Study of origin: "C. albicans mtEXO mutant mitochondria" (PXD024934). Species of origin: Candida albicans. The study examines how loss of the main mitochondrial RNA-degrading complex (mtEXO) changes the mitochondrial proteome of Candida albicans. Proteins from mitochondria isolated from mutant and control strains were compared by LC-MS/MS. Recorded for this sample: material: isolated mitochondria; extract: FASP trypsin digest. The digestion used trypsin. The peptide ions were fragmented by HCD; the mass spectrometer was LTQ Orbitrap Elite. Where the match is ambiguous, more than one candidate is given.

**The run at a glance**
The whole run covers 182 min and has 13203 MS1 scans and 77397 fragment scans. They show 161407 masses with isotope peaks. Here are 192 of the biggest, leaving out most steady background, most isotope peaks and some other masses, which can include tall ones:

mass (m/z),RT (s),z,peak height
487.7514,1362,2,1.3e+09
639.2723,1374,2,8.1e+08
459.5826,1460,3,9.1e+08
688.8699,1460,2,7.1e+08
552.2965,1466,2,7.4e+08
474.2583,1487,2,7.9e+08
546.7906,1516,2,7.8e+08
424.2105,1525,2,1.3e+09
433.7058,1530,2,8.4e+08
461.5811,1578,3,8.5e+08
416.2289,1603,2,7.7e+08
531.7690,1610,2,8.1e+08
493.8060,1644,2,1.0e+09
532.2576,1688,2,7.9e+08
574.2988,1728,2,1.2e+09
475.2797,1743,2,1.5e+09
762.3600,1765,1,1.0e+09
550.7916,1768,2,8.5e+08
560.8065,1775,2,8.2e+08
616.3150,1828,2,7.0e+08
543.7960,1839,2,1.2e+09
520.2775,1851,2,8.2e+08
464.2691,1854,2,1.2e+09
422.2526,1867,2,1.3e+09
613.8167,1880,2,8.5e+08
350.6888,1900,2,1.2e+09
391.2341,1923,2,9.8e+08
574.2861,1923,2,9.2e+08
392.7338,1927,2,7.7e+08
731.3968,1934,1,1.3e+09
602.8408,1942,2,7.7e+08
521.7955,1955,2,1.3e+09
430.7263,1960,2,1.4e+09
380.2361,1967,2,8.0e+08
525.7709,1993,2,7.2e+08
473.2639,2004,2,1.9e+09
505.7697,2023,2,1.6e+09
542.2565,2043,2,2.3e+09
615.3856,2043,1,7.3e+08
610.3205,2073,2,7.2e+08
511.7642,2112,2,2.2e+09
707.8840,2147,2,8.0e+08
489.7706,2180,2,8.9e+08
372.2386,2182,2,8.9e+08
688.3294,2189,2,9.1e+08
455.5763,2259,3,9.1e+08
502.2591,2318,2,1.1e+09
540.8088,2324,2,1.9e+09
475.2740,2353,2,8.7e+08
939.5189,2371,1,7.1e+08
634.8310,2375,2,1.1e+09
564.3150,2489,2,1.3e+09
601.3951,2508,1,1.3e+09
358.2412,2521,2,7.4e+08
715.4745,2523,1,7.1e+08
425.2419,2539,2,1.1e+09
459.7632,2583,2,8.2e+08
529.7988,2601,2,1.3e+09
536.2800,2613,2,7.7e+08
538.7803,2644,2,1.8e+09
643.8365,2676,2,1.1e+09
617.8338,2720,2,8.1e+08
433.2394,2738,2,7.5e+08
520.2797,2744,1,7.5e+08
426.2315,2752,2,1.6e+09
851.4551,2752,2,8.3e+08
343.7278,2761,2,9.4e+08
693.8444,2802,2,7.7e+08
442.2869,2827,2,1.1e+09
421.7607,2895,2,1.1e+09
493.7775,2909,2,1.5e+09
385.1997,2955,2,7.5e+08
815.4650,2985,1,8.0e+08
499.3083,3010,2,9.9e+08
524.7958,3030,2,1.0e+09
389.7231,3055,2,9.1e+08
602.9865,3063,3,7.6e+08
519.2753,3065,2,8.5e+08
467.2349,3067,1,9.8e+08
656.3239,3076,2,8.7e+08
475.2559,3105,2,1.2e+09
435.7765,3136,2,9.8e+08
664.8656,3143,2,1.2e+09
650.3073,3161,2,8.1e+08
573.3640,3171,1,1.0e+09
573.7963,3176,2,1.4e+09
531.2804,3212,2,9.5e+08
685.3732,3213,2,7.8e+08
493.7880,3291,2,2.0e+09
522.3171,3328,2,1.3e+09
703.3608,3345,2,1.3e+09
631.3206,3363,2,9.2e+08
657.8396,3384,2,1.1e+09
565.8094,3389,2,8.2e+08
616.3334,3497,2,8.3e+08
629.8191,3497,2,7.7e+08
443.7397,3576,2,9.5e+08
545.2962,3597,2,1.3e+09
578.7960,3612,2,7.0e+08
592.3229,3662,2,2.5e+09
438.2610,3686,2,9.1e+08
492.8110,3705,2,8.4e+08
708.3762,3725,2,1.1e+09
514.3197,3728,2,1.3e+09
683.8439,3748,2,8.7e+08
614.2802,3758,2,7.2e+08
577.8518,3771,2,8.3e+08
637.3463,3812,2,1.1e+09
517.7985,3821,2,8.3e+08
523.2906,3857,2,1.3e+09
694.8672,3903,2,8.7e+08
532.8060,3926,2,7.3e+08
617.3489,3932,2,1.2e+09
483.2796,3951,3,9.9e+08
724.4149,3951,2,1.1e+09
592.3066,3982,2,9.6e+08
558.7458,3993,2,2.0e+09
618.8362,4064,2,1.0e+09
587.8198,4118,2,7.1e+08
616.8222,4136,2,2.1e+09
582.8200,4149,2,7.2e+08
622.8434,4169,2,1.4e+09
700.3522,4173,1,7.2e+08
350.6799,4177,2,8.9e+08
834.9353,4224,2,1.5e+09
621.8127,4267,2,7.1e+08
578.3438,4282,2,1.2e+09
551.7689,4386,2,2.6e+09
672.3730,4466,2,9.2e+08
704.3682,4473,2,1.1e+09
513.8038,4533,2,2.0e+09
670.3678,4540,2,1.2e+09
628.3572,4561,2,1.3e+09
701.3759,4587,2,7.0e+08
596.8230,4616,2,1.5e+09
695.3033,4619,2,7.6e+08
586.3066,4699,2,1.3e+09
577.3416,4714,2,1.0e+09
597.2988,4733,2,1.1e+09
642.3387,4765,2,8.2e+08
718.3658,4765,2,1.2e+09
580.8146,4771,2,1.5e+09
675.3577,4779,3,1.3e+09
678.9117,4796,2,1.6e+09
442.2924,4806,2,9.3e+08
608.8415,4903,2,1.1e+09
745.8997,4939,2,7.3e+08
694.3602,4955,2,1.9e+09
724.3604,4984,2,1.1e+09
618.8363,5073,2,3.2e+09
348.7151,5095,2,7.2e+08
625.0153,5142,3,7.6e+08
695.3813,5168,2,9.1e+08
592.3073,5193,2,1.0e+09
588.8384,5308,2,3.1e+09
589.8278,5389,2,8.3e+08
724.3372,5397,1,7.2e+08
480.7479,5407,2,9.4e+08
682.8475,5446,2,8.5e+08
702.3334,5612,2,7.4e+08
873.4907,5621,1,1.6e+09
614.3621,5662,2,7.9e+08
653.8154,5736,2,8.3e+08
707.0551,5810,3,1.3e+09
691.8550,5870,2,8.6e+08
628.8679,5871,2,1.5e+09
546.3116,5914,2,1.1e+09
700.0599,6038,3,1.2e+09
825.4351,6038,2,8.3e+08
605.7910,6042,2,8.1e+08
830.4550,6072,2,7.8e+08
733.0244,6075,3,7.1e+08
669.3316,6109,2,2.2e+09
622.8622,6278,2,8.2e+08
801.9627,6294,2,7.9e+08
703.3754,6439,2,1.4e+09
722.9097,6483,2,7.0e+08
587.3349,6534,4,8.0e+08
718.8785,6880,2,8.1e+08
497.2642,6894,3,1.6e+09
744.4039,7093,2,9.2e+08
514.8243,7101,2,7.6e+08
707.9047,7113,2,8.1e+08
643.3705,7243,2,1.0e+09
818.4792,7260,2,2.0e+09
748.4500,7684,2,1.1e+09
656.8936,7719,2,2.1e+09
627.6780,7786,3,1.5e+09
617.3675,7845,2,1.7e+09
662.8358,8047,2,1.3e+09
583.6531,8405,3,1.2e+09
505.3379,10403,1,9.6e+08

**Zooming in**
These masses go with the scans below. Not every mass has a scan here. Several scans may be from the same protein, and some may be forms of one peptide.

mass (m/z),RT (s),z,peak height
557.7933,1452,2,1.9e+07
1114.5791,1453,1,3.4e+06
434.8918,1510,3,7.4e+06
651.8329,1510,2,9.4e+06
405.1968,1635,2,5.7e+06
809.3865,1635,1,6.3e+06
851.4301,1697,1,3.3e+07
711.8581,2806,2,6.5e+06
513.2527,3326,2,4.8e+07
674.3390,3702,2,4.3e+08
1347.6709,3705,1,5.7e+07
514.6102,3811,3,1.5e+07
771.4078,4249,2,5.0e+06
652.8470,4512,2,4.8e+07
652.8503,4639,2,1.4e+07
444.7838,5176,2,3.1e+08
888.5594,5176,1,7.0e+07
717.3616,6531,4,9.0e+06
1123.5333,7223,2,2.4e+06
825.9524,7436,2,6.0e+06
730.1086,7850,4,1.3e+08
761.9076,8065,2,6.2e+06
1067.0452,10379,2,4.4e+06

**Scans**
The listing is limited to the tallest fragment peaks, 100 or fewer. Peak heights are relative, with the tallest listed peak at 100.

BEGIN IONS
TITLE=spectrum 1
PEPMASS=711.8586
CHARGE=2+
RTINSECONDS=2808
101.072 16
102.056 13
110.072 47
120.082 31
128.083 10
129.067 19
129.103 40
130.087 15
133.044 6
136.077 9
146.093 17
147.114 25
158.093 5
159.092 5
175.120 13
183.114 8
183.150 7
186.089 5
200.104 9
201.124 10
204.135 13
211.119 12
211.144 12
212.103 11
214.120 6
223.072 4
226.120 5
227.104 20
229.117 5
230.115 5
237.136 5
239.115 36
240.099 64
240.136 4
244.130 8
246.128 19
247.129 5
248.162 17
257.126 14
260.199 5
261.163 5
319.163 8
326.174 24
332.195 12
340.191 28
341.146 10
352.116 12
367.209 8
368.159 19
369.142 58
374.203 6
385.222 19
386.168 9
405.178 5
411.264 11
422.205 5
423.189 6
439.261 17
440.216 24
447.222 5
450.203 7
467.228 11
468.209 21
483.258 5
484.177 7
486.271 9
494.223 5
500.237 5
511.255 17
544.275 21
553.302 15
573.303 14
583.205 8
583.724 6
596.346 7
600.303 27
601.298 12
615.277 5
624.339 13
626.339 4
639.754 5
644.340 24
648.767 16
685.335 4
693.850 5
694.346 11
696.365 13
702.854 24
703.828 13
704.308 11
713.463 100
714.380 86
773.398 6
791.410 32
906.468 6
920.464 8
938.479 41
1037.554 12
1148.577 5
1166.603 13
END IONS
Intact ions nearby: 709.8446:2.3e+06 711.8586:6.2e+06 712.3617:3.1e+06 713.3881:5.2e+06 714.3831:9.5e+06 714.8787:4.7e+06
Likeliest peptide: QQEVFFASTHTK
How sure: 99%
Peak identities:
y1 147.114
y2 248.162
y3 385.222
y4 486.271
y5 573.303
y6 644.340
y7 791.410
y8 938.479
y9 1037.554
b2 257.126
b3 386.168
y1-18 129.103
y1-17 130.087
y3-18 367.209
y7-18 773.398
y8-18 920.464
y10-18 1148.577
b2-18 239.115
b2-17 240.099
b3-18 368.159
b3-17 369.142
b4-18 467.228
b4-17 468.209
b5-17 615.277
a1 101.072
precursor-18(2+) 702.854
immonium E 102.056
immonium H 110.072
immonium F 120.082

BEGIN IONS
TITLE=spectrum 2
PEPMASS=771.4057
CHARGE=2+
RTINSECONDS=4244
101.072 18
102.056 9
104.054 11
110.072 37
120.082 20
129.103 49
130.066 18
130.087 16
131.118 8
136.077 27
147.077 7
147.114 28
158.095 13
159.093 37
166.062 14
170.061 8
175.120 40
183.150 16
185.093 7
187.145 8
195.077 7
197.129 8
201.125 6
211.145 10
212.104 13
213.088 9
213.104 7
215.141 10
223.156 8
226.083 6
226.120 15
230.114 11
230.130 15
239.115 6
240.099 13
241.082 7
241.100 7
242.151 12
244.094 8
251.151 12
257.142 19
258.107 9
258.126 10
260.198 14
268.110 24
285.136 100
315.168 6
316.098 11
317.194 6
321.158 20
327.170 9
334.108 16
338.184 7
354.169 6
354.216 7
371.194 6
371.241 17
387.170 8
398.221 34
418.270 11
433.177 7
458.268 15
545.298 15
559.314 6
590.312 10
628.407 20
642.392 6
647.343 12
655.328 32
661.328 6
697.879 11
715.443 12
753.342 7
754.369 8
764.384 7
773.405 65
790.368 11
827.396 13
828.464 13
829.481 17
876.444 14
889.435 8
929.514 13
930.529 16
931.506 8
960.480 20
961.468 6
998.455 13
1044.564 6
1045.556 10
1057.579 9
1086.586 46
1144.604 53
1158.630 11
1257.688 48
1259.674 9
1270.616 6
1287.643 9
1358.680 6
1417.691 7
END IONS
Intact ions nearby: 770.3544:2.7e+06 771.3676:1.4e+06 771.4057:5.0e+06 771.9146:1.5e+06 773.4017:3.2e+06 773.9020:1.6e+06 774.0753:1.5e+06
Likeliest peptide: FHLSQTGEASIPVR
How sure: 90%
Peak identities:
y1 175.120
y3 371.241
y6 642.392
y8 828.464
y9 929.514
y10 1057.579
y11 1144.604
y12 1257.688
y13(2+) 697.879
b2 285.136
b3 398.221
y1-17 158.095
y3-17 354.216
a2 257.142
internal HLS 338.184
immonium Q 101.072
immonium E 102.056
immonium H 110.072
immonium F 120.082

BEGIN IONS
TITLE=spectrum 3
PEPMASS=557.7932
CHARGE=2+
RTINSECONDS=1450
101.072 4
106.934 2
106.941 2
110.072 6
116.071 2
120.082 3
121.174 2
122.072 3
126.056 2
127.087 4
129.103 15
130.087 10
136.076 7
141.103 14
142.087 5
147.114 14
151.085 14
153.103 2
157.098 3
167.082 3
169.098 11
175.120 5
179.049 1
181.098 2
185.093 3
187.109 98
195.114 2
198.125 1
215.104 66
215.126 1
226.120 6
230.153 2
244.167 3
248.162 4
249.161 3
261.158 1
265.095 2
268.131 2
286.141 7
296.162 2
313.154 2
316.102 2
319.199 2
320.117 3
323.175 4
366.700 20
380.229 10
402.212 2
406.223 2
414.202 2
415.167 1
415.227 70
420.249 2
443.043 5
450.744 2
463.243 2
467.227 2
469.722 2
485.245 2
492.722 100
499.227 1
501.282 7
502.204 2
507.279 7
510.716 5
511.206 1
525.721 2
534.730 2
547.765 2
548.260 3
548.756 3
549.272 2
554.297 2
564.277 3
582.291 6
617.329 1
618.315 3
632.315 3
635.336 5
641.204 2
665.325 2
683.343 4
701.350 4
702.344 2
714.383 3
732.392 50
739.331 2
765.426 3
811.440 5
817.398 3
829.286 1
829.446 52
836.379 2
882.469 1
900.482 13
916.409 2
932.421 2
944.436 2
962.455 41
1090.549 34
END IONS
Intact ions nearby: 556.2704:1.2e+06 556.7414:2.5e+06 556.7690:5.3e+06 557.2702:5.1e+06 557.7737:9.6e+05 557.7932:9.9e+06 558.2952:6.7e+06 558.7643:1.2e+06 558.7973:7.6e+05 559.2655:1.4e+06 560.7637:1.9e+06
Likeliest peptide: DVAPPQSTATK
How sure: 99%
Peak identities:
y1 147.114
y2 248.162
y3 319.199
y4 420.249
y5 507.279
y6 635.336
y7 732.392
y7(2+) 366.700
y8 829.446
y8(2+) 415.227
y9 900.482
y9(2+) 450.744
b2 215.104
b3 286.141
y1-18 129.103
y1-17 130.087
y2-18 230.153
y6-18 617.329
y6-17 618.315
y7-18 714.383
y8-18 811.440
y8-18(2+) 406.223
y9-18 882.469
b3-18 268.131
a2 187.109
internal AP-28 141.103
internal AP 169.098
internal PP 195.114
internal PQ-28 198.125
internal PQ 226.120
internal PQS 313.154
internal PPQ 323.175
internal PQST 414.202
internal PPQSTA 582.291
immonium Q 101.072

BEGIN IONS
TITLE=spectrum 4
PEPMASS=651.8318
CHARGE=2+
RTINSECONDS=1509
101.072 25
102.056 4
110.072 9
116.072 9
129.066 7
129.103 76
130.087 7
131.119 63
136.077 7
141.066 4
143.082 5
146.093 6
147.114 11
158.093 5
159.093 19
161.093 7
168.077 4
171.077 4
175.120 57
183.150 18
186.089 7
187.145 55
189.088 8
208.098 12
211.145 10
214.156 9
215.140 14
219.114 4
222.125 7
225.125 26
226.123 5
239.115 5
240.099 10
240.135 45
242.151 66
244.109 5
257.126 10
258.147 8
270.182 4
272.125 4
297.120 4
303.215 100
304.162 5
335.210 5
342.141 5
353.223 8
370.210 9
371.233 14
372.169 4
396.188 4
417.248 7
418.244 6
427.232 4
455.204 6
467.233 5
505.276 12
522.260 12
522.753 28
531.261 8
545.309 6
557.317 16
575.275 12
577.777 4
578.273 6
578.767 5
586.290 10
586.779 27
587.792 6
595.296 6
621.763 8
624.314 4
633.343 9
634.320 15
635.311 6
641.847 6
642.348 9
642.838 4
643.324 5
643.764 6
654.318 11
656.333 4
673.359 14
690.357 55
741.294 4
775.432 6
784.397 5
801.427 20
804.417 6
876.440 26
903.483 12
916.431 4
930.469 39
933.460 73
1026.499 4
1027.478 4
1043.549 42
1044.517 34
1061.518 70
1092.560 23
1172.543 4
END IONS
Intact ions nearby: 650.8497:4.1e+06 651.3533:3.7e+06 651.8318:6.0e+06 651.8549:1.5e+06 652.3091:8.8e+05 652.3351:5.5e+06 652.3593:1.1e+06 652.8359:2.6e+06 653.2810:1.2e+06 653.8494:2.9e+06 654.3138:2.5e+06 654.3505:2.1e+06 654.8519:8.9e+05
Likeliest peptide: LQQGWGQSDKR
How sure: 99%
Peak identities:
y1 175.120
y2 303.215
y3 418.244
y4 505.276
y6 690.357
y7 876.440
y8 933.460
y8(2+) 467.233
y9 1061.518
y9(2+) 531.261
y10(2+) 595.296
b2 242.151
b3 370.210
b4 427.232
y1-17 158.093
y8-17 916.431
y9-18(2+) 522.260
y9-17(2+) 522.753
y10-17 1172.543
y10-18(2+) 586.290
y10-17(2+) 586.779
b2-17 225.125
a2 214.156
precursor-17(2+) 643.324
internal QG 186.089
internal GW 244.109
internal QQ 257.126
internal QGW 372.169
immonium Q 101.072
immonium W 159.093

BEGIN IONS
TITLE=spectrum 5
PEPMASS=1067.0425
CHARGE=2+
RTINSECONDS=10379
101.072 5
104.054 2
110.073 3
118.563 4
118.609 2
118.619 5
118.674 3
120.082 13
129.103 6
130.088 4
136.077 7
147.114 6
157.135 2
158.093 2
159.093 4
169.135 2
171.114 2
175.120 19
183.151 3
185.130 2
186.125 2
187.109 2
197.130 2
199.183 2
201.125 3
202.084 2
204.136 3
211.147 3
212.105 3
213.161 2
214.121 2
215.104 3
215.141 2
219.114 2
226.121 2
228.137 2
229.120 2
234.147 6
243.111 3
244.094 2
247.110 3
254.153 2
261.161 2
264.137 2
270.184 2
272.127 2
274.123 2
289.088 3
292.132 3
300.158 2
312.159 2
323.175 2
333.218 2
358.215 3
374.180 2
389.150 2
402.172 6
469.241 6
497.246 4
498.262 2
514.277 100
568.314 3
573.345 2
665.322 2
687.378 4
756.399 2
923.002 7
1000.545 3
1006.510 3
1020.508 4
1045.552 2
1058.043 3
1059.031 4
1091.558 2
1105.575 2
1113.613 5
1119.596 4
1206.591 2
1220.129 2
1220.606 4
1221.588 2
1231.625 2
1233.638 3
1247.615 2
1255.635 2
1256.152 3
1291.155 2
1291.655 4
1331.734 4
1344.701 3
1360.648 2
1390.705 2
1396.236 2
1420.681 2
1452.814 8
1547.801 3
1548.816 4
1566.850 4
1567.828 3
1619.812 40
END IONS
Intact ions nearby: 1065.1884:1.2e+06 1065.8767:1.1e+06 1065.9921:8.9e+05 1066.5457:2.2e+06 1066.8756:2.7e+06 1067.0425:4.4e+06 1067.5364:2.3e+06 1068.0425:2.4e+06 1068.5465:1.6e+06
Likeliest peptide: no peptide assigned

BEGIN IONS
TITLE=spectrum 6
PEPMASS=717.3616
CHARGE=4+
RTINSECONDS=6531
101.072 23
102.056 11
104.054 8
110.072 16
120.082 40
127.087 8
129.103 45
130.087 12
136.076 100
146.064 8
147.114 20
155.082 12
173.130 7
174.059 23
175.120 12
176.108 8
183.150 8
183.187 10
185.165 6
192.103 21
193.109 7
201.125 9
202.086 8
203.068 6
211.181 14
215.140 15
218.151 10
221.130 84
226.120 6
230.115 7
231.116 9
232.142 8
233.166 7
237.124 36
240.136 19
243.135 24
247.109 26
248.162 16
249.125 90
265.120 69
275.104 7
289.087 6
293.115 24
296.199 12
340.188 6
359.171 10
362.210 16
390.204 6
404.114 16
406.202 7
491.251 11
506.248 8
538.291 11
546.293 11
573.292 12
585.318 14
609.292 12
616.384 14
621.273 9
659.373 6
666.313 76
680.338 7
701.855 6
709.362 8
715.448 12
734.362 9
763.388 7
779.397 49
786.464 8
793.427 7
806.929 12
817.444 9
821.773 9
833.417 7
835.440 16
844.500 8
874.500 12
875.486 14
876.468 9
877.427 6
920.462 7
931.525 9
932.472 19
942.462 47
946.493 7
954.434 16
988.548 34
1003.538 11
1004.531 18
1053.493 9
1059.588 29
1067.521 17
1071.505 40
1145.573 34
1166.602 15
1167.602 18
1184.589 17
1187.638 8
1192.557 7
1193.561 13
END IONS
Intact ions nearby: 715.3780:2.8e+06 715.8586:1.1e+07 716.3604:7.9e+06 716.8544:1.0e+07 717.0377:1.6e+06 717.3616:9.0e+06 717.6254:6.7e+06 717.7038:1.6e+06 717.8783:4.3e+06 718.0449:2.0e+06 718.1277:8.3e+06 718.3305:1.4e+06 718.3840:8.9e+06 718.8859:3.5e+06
Likeliest peptide: no peptide assigned

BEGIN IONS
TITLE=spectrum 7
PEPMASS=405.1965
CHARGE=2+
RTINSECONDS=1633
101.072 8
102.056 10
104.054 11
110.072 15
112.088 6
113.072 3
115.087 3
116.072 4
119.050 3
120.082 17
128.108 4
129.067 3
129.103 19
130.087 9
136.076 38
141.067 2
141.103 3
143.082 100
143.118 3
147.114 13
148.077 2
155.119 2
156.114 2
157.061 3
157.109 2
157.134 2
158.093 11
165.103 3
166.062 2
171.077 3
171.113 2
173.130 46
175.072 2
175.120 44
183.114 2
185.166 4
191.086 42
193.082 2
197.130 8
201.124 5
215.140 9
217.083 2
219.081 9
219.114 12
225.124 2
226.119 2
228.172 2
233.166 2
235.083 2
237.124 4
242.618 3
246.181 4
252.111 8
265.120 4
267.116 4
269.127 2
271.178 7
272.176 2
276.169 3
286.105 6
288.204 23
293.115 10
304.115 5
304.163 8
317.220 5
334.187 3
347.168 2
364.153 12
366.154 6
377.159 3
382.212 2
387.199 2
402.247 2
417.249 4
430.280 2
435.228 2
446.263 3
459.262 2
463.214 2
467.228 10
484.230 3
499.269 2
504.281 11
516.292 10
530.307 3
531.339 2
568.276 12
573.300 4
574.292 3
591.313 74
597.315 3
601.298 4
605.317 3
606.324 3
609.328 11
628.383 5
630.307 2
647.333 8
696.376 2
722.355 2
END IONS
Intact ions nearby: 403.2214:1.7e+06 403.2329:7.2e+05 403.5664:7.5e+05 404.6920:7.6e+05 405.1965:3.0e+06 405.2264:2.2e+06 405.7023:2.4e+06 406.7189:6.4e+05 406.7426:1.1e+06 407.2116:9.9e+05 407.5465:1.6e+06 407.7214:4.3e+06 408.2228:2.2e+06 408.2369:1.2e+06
Likeliest peptide: SMSSELR
How sure: 99%
Peak identities:
y1 175.120
y2 288.204
y3 417.249
y4 504.281
y5 591.313
y6 722.355
b2 219.081
y1-18 157.109
y1-17 158.093
y2-17 271.178
y5-18 573.300
y5-17 574.292
a2 191.086
internal SSE-18 286.105
internal SSE 304.115
immonium E 102.056
immonium M 104.054
immonium R-17 112.088

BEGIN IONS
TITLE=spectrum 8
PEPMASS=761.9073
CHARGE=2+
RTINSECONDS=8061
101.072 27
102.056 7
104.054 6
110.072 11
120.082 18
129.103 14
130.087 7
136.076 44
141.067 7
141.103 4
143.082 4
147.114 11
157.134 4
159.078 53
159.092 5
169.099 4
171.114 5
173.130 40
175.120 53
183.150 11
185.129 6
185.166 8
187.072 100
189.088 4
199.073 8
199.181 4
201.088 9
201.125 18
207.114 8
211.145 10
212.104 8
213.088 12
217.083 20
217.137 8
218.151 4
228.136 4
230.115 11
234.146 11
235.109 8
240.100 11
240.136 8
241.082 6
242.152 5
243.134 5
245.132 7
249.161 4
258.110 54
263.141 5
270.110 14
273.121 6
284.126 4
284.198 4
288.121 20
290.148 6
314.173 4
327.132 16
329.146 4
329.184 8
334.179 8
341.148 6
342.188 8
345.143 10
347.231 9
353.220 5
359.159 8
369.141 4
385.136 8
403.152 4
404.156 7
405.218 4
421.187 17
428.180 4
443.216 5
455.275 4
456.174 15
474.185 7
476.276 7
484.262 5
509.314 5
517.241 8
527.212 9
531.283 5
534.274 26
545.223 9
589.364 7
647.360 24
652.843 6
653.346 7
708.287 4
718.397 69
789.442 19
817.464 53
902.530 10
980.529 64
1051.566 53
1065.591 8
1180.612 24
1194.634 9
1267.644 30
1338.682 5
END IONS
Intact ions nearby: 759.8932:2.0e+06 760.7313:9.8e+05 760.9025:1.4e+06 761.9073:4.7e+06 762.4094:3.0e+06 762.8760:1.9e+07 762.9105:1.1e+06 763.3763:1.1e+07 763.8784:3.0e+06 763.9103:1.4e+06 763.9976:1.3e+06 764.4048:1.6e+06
Likeliest peptide: SLQEYLAELELSK
How sure: 99%
Peak identities:
y1 147.114
y2 234.146
y3 347.231
y4 476.276
y5 589.364
y6 718.397
y7 789.442
y8 902.530
y9 1065.591
y10 1194.634
b2 201.125
b3 329.184
y1-18 129.103
y1-17 130.087
y11-18(2+) 652.843
a2 173.130
internal LAE 314.173
internal AELE 443.216
immonium Q 101.072
immonium E 102.056
immonium Y 136.076
y11-18(2+) iso1 653.346
Probably co-isolated: DAASEAYVAILMDR (2+), giving y1 175.120, b2 187.072, b3 258.110, y2 290.148, b4 345.143, y3 421.187, b5 474.185, y4 534.274, b6 545.223, y5 647.360, b7 708.287, y7 817.464, y8 980.529, y9 1051.566, y10 1180.612, y11 1267.644, y12 1338.682

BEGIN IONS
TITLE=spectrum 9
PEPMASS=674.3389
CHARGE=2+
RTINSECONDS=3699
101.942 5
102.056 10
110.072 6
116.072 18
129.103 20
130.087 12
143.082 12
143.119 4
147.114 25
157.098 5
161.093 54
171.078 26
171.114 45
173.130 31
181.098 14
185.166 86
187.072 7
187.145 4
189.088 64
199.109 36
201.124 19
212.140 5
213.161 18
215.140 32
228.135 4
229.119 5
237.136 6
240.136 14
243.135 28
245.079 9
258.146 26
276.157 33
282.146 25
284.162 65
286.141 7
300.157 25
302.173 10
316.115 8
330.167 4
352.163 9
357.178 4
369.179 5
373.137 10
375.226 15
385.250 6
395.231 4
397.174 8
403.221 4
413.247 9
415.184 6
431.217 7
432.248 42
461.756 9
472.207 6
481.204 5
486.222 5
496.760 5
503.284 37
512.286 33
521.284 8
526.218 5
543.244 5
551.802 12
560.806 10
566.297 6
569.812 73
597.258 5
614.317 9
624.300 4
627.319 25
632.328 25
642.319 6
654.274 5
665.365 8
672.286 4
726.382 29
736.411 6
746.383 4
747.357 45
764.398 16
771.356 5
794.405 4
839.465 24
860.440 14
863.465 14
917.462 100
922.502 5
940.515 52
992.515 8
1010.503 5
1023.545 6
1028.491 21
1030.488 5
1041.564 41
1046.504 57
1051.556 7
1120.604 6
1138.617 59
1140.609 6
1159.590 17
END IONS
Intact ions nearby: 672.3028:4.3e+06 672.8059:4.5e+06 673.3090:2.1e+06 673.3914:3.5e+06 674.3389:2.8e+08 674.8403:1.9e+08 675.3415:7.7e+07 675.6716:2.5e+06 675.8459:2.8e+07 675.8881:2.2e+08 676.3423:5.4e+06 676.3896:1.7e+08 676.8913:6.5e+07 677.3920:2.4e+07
Likeliest peptide: TSLEGLDEAGVEK
How sure: 99%
Peak identities:
y1 147.114
y2 276.157
y3 375.226
y4 432.248
y5 503.284
y6 632.328
y7 747.357
y8 860.440
y9 917.462
y10 1046.504
y11 1159.590
b2 189.088
b3 302.173
b4 431.217
y1-18 129.103
y1-17 130.087
y2-18 258.146
y6-18 614.317
y10-18 1028.491
b2-18 171.078
b3-18 284.162
a2 161.093
a4 403.221
internal AGV 228.135
internal LEG-18 282.146
internal GLD 286.141
internal LEG 300.157
internal DEA 316.115
internal SLE 330.167
internal EAGV 357.178
internal DEAG 373.137
internal EGLD 415.184
immonium E 102.056

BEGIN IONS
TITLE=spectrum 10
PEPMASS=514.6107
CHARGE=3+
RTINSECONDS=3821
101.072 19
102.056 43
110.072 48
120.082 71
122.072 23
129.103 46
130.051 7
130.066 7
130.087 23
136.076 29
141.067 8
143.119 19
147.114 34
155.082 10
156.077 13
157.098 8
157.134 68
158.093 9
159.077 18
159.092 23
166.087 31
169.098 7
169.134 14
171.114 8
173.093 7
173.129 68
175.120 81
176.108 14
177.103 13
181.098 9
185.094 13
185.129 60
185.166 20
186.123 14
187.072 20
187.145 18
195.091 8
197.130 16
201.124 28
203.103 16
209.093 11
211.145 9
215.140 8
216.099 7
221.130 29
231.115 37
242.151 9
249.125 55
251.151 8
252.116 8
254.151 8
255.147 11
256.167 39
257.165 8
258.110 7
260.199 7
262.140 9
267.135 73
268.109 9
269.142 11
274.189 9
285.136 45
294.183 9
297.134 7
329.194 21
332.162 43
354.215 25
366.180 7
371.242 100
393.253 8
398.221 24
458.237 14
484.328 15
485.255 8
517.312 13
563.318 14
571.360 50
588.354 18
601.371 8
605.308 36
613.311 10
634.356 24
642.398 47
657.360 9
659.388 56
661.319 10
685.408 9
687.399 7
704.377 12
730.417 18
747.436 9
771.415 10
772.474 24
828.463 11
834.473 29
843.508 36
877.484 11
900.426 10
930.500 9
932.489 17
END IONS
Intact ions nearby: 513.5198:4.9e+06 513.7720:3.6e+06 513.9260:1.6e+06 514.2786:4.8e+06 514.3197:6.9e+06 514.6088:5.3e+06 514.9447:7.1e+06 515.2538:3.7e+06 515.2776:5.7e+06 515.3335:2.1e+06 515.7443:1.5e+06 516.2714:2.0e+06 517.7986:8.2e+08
The same neutral mass as scan 2, at another charge, but 7 min earlier. Recurring here: that scan's b2, b3, y1, y3, y6 and y8.
Likeliest peptide: FHLSQTGEASIPVR
How sure: 99%
Peak identities:
y1 175.120
y2 274.189
y3 371.242
y3(2+) 186.123
y4 484.328
y5 571.360
y6 642.398
y8 828.463
b2 285.136
b3 398.221
b4 485.255
b5 613.311
b8 900.426
y1-17 158.093
y2-17 257.165
y3-17 354.215
precursor(2+) 771.415
internal GEA 258.110
immonium Q 101.072
immonium E 102.056
immonium H 110.072
immonium F 120.082

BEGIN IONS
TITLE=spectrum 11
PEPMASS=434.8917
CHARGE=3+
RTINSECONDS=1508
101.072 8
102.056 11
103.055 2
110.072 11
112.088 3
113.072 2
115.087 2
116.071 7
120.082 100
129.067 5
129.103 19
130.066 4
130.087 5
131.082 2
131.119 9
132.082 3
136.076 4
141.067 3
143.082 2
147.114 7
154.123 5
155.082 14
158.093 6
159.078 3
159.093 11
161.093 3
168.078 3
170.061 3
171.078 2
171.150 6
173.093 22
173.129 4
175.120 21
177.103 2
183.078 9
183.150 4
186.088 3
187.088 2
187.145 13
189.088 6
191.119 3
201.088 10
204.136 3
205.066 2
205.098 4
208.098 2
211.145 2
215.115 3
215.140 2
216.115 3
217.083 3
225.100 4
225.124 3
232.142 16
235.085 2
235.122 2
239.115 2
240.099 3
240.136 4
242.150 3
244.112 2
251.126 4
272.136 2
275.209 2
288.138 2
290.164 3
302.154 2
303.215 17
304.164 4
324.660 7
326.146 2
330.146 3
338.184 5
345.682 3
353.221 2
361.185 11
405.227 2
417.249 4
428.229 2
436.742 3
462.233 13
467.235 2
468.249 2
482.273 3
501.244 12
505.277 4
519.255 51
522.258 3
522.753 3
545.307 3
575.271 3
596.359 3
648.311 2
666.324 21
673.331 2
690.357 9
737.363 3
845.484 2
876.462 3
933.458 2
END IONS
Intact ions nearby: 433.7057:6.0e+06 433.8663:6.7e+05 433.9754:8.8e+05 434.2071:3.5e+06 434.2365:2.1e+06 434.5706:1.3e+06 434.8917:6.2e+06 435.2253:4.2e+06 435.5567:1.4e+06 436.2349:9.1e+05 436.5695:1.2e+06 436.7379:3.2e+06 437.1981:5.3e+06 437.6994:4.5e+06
Same neutral mass as scan 4, in a different charge state and at about the same time. Recurring here: that scan's b2, y1, y2, y4, y6, y8 and y8(2+).
Likeliest peptide: LQQGWGQSDKR
How sure: 90%
Peak identities:
y1 175.120
y2 303.215
y4 505.277
y6 690.357
y6(2+) 345.682
y8 933.458
y8(2+) 467.235
b2 242.150
y1-17 158.093
y6-17 673.331
y9-18(2+) 522.258
y9-17(2+) 522.753
b2-17 225.124
immonium Q 101.072
immonium R-17 112.088
immonium W 159.093
Probably co-isolated: EAFGTEGR (2+), giving b2 201.088, y2 232.142, y3 361.185, y4 462.233, y5 519.255, y6 666.324, y7 737.363

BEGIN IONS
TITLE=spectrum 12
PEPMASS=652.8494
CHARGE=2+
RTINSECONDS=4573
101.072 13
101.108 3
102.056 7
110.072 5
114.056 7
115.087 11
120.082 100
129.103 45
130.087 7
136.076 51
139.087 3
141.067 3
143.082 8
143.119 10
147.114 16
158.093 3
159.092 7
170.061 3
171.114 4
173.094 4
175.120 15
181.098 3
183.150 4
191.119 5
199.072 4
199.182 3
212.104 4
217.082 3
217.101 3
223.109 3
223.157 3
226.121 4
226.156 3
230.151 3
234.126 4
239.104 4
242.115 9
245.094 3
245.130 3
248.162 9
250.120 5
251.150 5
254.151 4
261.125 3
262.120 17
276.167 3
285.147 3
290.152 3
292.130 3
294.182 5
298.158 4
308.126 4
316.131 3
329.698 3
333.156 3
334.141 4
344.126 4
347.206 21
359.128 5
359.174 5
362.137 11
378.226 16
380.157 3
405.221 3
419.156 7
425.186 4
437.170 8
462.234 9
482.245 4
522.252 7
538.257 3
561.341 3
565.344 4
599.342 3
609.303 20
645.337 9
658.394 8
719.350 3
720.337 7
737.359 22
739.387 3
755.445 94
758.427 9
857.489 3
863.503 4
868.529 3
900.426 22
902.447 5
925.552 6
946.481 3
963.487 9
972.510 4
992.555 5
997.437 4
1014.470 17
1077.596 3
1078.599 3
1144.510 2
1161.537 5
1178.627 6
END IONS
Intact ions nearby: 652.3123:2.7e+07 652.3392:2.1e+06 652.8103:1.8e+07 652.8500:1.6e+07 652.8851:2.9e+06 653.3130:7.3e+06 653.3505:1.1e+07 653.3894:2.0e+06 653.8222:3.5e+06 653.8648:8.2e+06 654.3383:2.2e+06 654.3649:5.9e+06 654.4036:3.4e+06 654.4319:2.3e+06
Likeliest peptide: ESYGIPPTLTAR
How sure: 99%
Peak identities:
y1 175.120
y3 347.206
y5 561.341
y6 658.394
y6(2+) 329.698
y7 755.445
y7(2+) 378.226
y8 868.529
y9 925.552
b2 217.082
b4 437.170
y1-17 158.093
b2-18 199.072
b3-18 362.137
b4-18 419.156
a1 102.056
internal SYG 308.126
immonium Y 136.076
Probably co-isolated: AAFNYQFDATR (2+), giving b2 143.082, y2 276.167, b3 290.152, y4 462.234, y5 609.303, y6 737.359, y7 900.426, y8 1014.470, y9 1161.537

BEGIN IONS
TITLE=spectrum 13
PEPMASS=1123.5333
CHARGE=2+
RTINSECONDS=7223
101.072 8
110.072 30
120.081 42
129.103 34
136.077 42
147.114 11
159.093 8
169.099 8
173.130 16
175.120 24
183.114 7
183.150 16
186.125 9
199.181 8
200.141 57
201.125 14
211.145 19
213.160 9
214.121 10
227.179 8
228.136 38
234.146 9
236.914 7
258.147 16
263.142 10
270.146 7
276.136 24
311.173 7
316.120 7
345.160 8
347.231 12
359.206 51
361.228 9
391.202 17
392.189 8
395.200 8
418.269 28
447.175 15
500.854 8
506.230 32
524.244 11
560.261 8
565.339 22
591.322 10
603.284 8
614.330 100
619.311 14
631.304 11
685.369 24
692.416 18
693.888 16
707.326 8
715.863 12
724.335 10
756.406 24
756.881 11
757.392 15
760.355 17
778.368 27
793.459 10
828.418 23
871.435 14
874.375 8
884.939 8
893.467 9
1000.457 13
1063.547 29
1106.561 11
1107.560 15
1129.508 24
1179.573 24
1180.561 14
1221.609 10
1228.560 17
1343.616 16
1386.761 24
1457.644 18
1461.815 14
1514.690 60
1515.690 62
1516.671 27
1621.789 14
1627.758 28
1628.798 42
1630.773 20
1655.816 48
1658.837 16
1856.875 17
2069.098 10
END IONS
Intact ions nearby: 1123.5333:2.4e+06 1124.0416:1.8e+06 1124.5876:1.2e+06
Likeliest peptide: NLYDLLGNDVEEDAAPSAPSR
How sure: 99%
Peak identities:
y1 175.120
y3 359.206
y6 614.330
y7 685.369
y8 756.406
y9 871.435
y11 1129.508
y13 1343.616
y14 1457.644
y15 1514.690
y16 1627.758
b2 228.136
b3 391.202
b4 506.230
b5 619.311
a2 200.141
a5 591.322
immonium Y 136.077
y15 iso1 1515.690

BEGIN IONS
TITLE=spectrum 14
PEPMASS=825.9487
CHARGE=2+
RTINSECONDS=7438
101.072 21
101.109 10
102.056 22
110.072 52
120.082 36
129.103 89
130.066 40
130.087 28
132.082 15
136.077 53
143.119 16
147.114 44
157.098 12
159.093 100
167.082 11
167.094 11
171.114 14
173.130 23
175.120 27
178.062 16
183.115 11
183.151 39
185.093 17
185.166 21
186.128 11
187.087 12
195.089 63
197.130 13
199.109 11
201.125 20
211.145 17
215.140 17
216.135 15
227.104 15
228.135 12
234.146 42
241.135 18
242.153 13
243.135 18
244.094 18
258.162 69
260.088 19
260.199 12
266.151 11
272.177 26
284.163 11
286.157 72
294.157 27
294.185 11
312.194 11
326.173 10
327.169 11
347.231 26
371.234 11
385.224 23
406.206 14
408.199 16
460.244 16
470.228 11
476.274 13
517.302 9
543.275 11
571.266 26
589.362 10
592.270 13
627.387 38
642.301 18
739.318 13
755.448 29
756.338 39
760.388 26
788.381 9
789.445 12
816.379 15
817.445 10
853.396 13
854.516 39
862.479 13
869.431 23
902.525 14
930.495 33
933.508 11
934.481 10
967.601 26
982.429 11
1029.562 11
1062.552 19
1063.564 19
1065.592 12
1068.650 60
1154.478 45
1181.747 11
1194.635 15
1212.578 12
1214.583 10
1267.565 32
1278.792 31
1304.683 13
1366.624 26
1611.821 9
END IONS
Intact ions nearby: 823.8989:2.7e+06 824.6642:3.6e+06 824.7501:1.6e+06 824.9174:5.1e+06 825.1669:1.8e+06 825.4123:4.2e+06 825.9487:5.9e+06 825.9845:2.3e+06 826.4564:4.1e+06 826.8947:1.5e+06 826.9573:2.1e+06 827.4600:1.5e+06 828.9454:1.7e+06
Compared with scan 8, the neutral mass is about 128.08 Da heavier. Shared peaks include scan 8's y2, y3, y4, y5, y7, y8, y9 and y10.
Likeliest peptide: KSLQEYLAELELSK
How sure: 90%
Peak identities:
y1 147.114
y2 234.146
y3 347.231
y4 476.274
y5 589.362
y7 789.445
y8 902.525
y9 1065.592
y10 1194.635
b2 216.135
b7 862.479
b8 933.508
b9 1062.552
b11 1304.683
y1-18 129.103
y1-17 130.087
b2-17 199.109
b3-17 312.194
a1 101.109
precursor-17(2+) 817.445
immonium Q 101.072
immonium E 102.056
immonium Y 136.077
b9 iso1 1063.564

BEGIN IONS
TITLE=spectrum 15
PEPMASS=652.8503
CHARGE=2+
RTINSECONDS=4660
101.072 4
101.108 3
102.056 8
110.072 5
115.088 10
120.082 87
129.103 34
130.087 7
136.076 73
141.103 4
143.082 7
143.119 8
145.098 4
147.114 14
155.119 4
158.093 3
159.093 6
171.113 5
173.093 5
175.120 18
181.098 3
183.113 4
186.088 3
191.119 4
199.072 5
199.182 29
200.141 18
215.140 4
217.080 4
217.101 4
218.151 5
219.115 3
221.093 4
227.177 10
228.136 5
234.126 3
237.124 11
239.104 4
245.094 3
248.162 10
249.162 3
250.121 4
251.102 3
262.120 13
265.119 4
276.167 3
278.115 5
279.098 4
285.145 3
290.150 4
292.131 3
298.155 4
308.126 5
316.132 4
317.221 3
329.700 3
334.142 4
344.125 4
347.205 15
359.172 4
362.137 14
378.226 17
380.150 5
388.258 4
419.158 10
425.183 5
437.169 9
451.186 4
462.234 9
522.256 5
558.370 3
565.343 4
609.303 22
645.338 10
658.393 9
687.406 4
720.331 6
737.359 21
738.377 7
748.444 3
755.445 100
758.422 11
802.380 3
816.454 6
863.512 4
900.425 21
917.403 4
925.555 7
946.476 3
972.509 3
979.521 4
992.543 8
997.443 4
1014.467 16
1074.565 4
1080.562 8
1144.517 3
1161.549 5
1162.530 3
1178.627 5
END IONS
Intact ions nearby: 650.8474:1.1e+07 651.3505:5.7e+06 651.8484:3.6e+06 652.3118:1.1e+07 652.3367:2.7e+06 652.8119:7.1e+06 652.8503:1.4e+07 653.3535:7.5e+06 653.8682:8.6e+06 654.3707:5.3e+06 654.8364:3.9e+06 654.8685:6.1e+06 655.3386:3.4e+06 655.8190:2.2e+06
The same precursor as scan 12. The peaks in common include scan 12's b4, y1, y3, y6, y6(2+), y7, y7(2+) and y9.
Likeliest peptide: ESYGIPPTLTAR
How sure: 99%
Peak identities:
y1 175.120
y3 347.205
y6 658.393
y6(2+) 329.700
y7 755.445
y7(2+) 378.226
y9 925.555
b2 217.080
b3 380.150
b4 437.169
y1-17 158.093
b2-18 199.072
b3-18 362.137
b4-18 419.158
a1 102.056
internal SYG 308.126
immonium Y 136.076
Probably co-isolated: AAFNYQFDATR (2+), giving b2 143.082, y2 276.167, b3 290.150, y4 462.234, y5 609.303, y6 737.359, y7 900.425, y8 1014.467

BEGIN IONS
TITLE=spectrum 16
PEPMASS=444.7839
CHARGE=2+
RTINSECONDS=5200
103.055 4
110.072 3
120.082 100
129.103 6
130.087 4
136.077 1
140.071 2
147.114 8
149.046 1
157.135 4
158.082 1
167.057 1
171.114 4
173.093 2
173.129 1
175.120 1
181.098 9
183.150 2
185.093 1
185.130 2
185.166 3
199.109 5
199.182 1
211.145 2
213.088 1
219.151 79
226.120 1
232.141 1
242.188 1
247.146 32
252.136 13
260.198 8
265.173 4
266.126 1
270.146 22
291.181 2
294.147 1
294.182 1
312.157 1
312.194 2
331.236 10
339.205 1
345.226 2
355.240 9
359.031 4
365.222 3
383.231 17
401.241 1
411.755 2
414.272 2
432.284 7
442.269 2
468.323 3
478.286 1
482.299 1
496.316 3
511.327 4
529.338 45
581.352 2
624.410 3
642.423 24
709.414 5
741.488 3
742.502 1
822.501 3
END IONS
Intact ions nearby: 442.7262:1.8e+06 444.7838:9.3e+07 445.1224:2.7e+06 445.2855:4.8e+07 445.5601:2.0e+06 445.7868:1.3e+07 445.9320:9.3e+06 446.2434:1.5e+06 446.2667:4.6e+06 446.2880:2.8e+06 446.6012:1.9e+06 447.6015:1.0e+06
Likeliest peptide: FVIPTALK
How sure: 99%
Peak identities:
y1 147.114
y2 260.198
y3 331.236
y4 432.284
y5 529.338
y5(2+) 265.173
y6 642.423
y7 741.488
b2 247.146
y1-18 129.103
y1-17 130.087
y2-18 242.188
y4-18 414.272
y5-18 511.327
y6-18 624.410
a2 219.151
internal AL-28 157.135
internal PT-28 171.114
internal TA 173.093
internal PT-18 181.098
internal IP-28 183.150
internal AL 185.130
internal PT 199.109
internal IP 211.145
internal PTA-18 252.136
internal PTA 270.146
internal IPT-18 294.182
internal IPT 312.194
internal IPTA 383.231
immonium F 120.082

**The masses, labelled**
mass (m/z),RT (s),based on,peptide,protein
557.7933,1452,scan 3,DVAPPQSTATK,Guanine nucleotide exchange factor in Golgi transport N-terminal family protein (A0A8H6F5K4)
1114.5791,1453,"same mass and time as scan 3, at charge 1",DVAPPQSTATK,Guanine nucleotide exchange factor in Golgi transport N-terminal family protein (A0A8H6F5K4)
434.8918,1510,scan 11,LQQGWGQSDKR,Guanine nucleotide exchange factor in Golgi transport N-terminal family protein (A0A8H6F5K4)
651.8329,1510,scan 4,LQQGWGQSDKR,Guanine nucleotide exchange factor in Golgi transport N-terminal family protein (A0A8H6F5K4)
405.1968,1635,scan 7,SMSSELR,Guanine nucleotide exchange factor in Golgi transport N-terminal family protein (A0A8H6F5K4)
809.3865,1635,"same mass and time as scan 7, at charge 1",SMSSELR,Guanine nucleotide exchange factor in Golgi transport N-terminal family protein (A0A8H6F5K4)
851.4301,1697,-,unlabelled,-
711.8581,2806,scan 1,QQEVFFASTHTK,Guanine nucleotide exchange factor in Golgi transport N-terminal family protein (A0A8H6F5K4)
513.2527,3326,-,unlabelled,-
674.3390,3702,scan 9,TSLEGLDEAGVEK,Ribosomal protein/NADH dehydrogenase domain-containing protein (A0A1D8PQU3)
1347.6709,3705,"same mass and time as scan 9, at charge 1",TSLEGLDEAGVEK,Ribosomal protein/NADH dehydrogenase domain-containing protein (A0A1D8PQU3)
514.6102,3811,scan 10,FHLSQTGEASIPVR,Ribosomal protein/NADH dehydrogenase domain-containing protein (A0A1D8PQU3)
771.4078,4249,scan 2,FHLSQTGEASIPVR,Ribosomal protein/NADH dehydrogenase domain-containing protein (A0A1D8PQU3)
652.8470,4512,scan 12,ESYGIPPTLTAR,Ribosomal protein/NADH dehydrogenase domain-containing protein (A0A1D8PQU3)
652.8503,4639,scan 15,ESYGIPPTLTAR,Ribosomal protein/NADH dehydrogenase domain-containing protein (A0A1D8PQU3)
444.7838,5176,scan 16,FVIPTALK,Ribosomal protein/NADH dehydrogenase domain-containing protein (A0A1D8PQU3)
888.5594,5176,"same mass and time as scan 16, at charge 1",FVIPTALK,Ribosomal protein/NADH dehydrogenase domain-containing protein (A0A1D8PQU3)
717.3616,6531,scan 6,unlabelled,-
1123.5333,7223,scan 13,NLYDLLGNDVEEDAAPSAPSR,Guanine nucleotide exchange factor in Golgi transport N-terminal family protein (A0A8H6F5K4)
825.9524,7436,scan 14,KSLQEYLAELELSK,Guanine nucleotide exchange factor in Golgi transport N-terminal family protein (A0A8H6F5K4)
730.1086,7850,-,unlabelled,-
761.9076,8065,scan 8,SLQEYLAELELSK,Guanine nucleotide exchange factor in Golgi transport N-terminal family protein (A0A8H6F5K4)
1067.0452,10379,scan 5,unlabelled,-

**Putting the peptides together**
- Scans 1, 3, 4, 7, 8, 11, 13 and 14: 7 peptides of Guanine nucleotide exchange factor in Golgi transport N-terminal family protein (FOB64_000291, A0A8H6F5K4). These scans cover residues 1707-1713, 1723-1743, 1788-1798, 1819-1829, 1862-1875 and 1904-1915 of its 1983 residues.
- Scans 2, 9, 10, 12, 15 and 16: 4 peptides of Ribosomal protein/NADH dehydrogenase domain-containing protein (CAALFM_C701160CA, A0A1D8PQU3). These scans cover residues 4-11, 15-28, 52-63 and 72-84 of its 92 residues.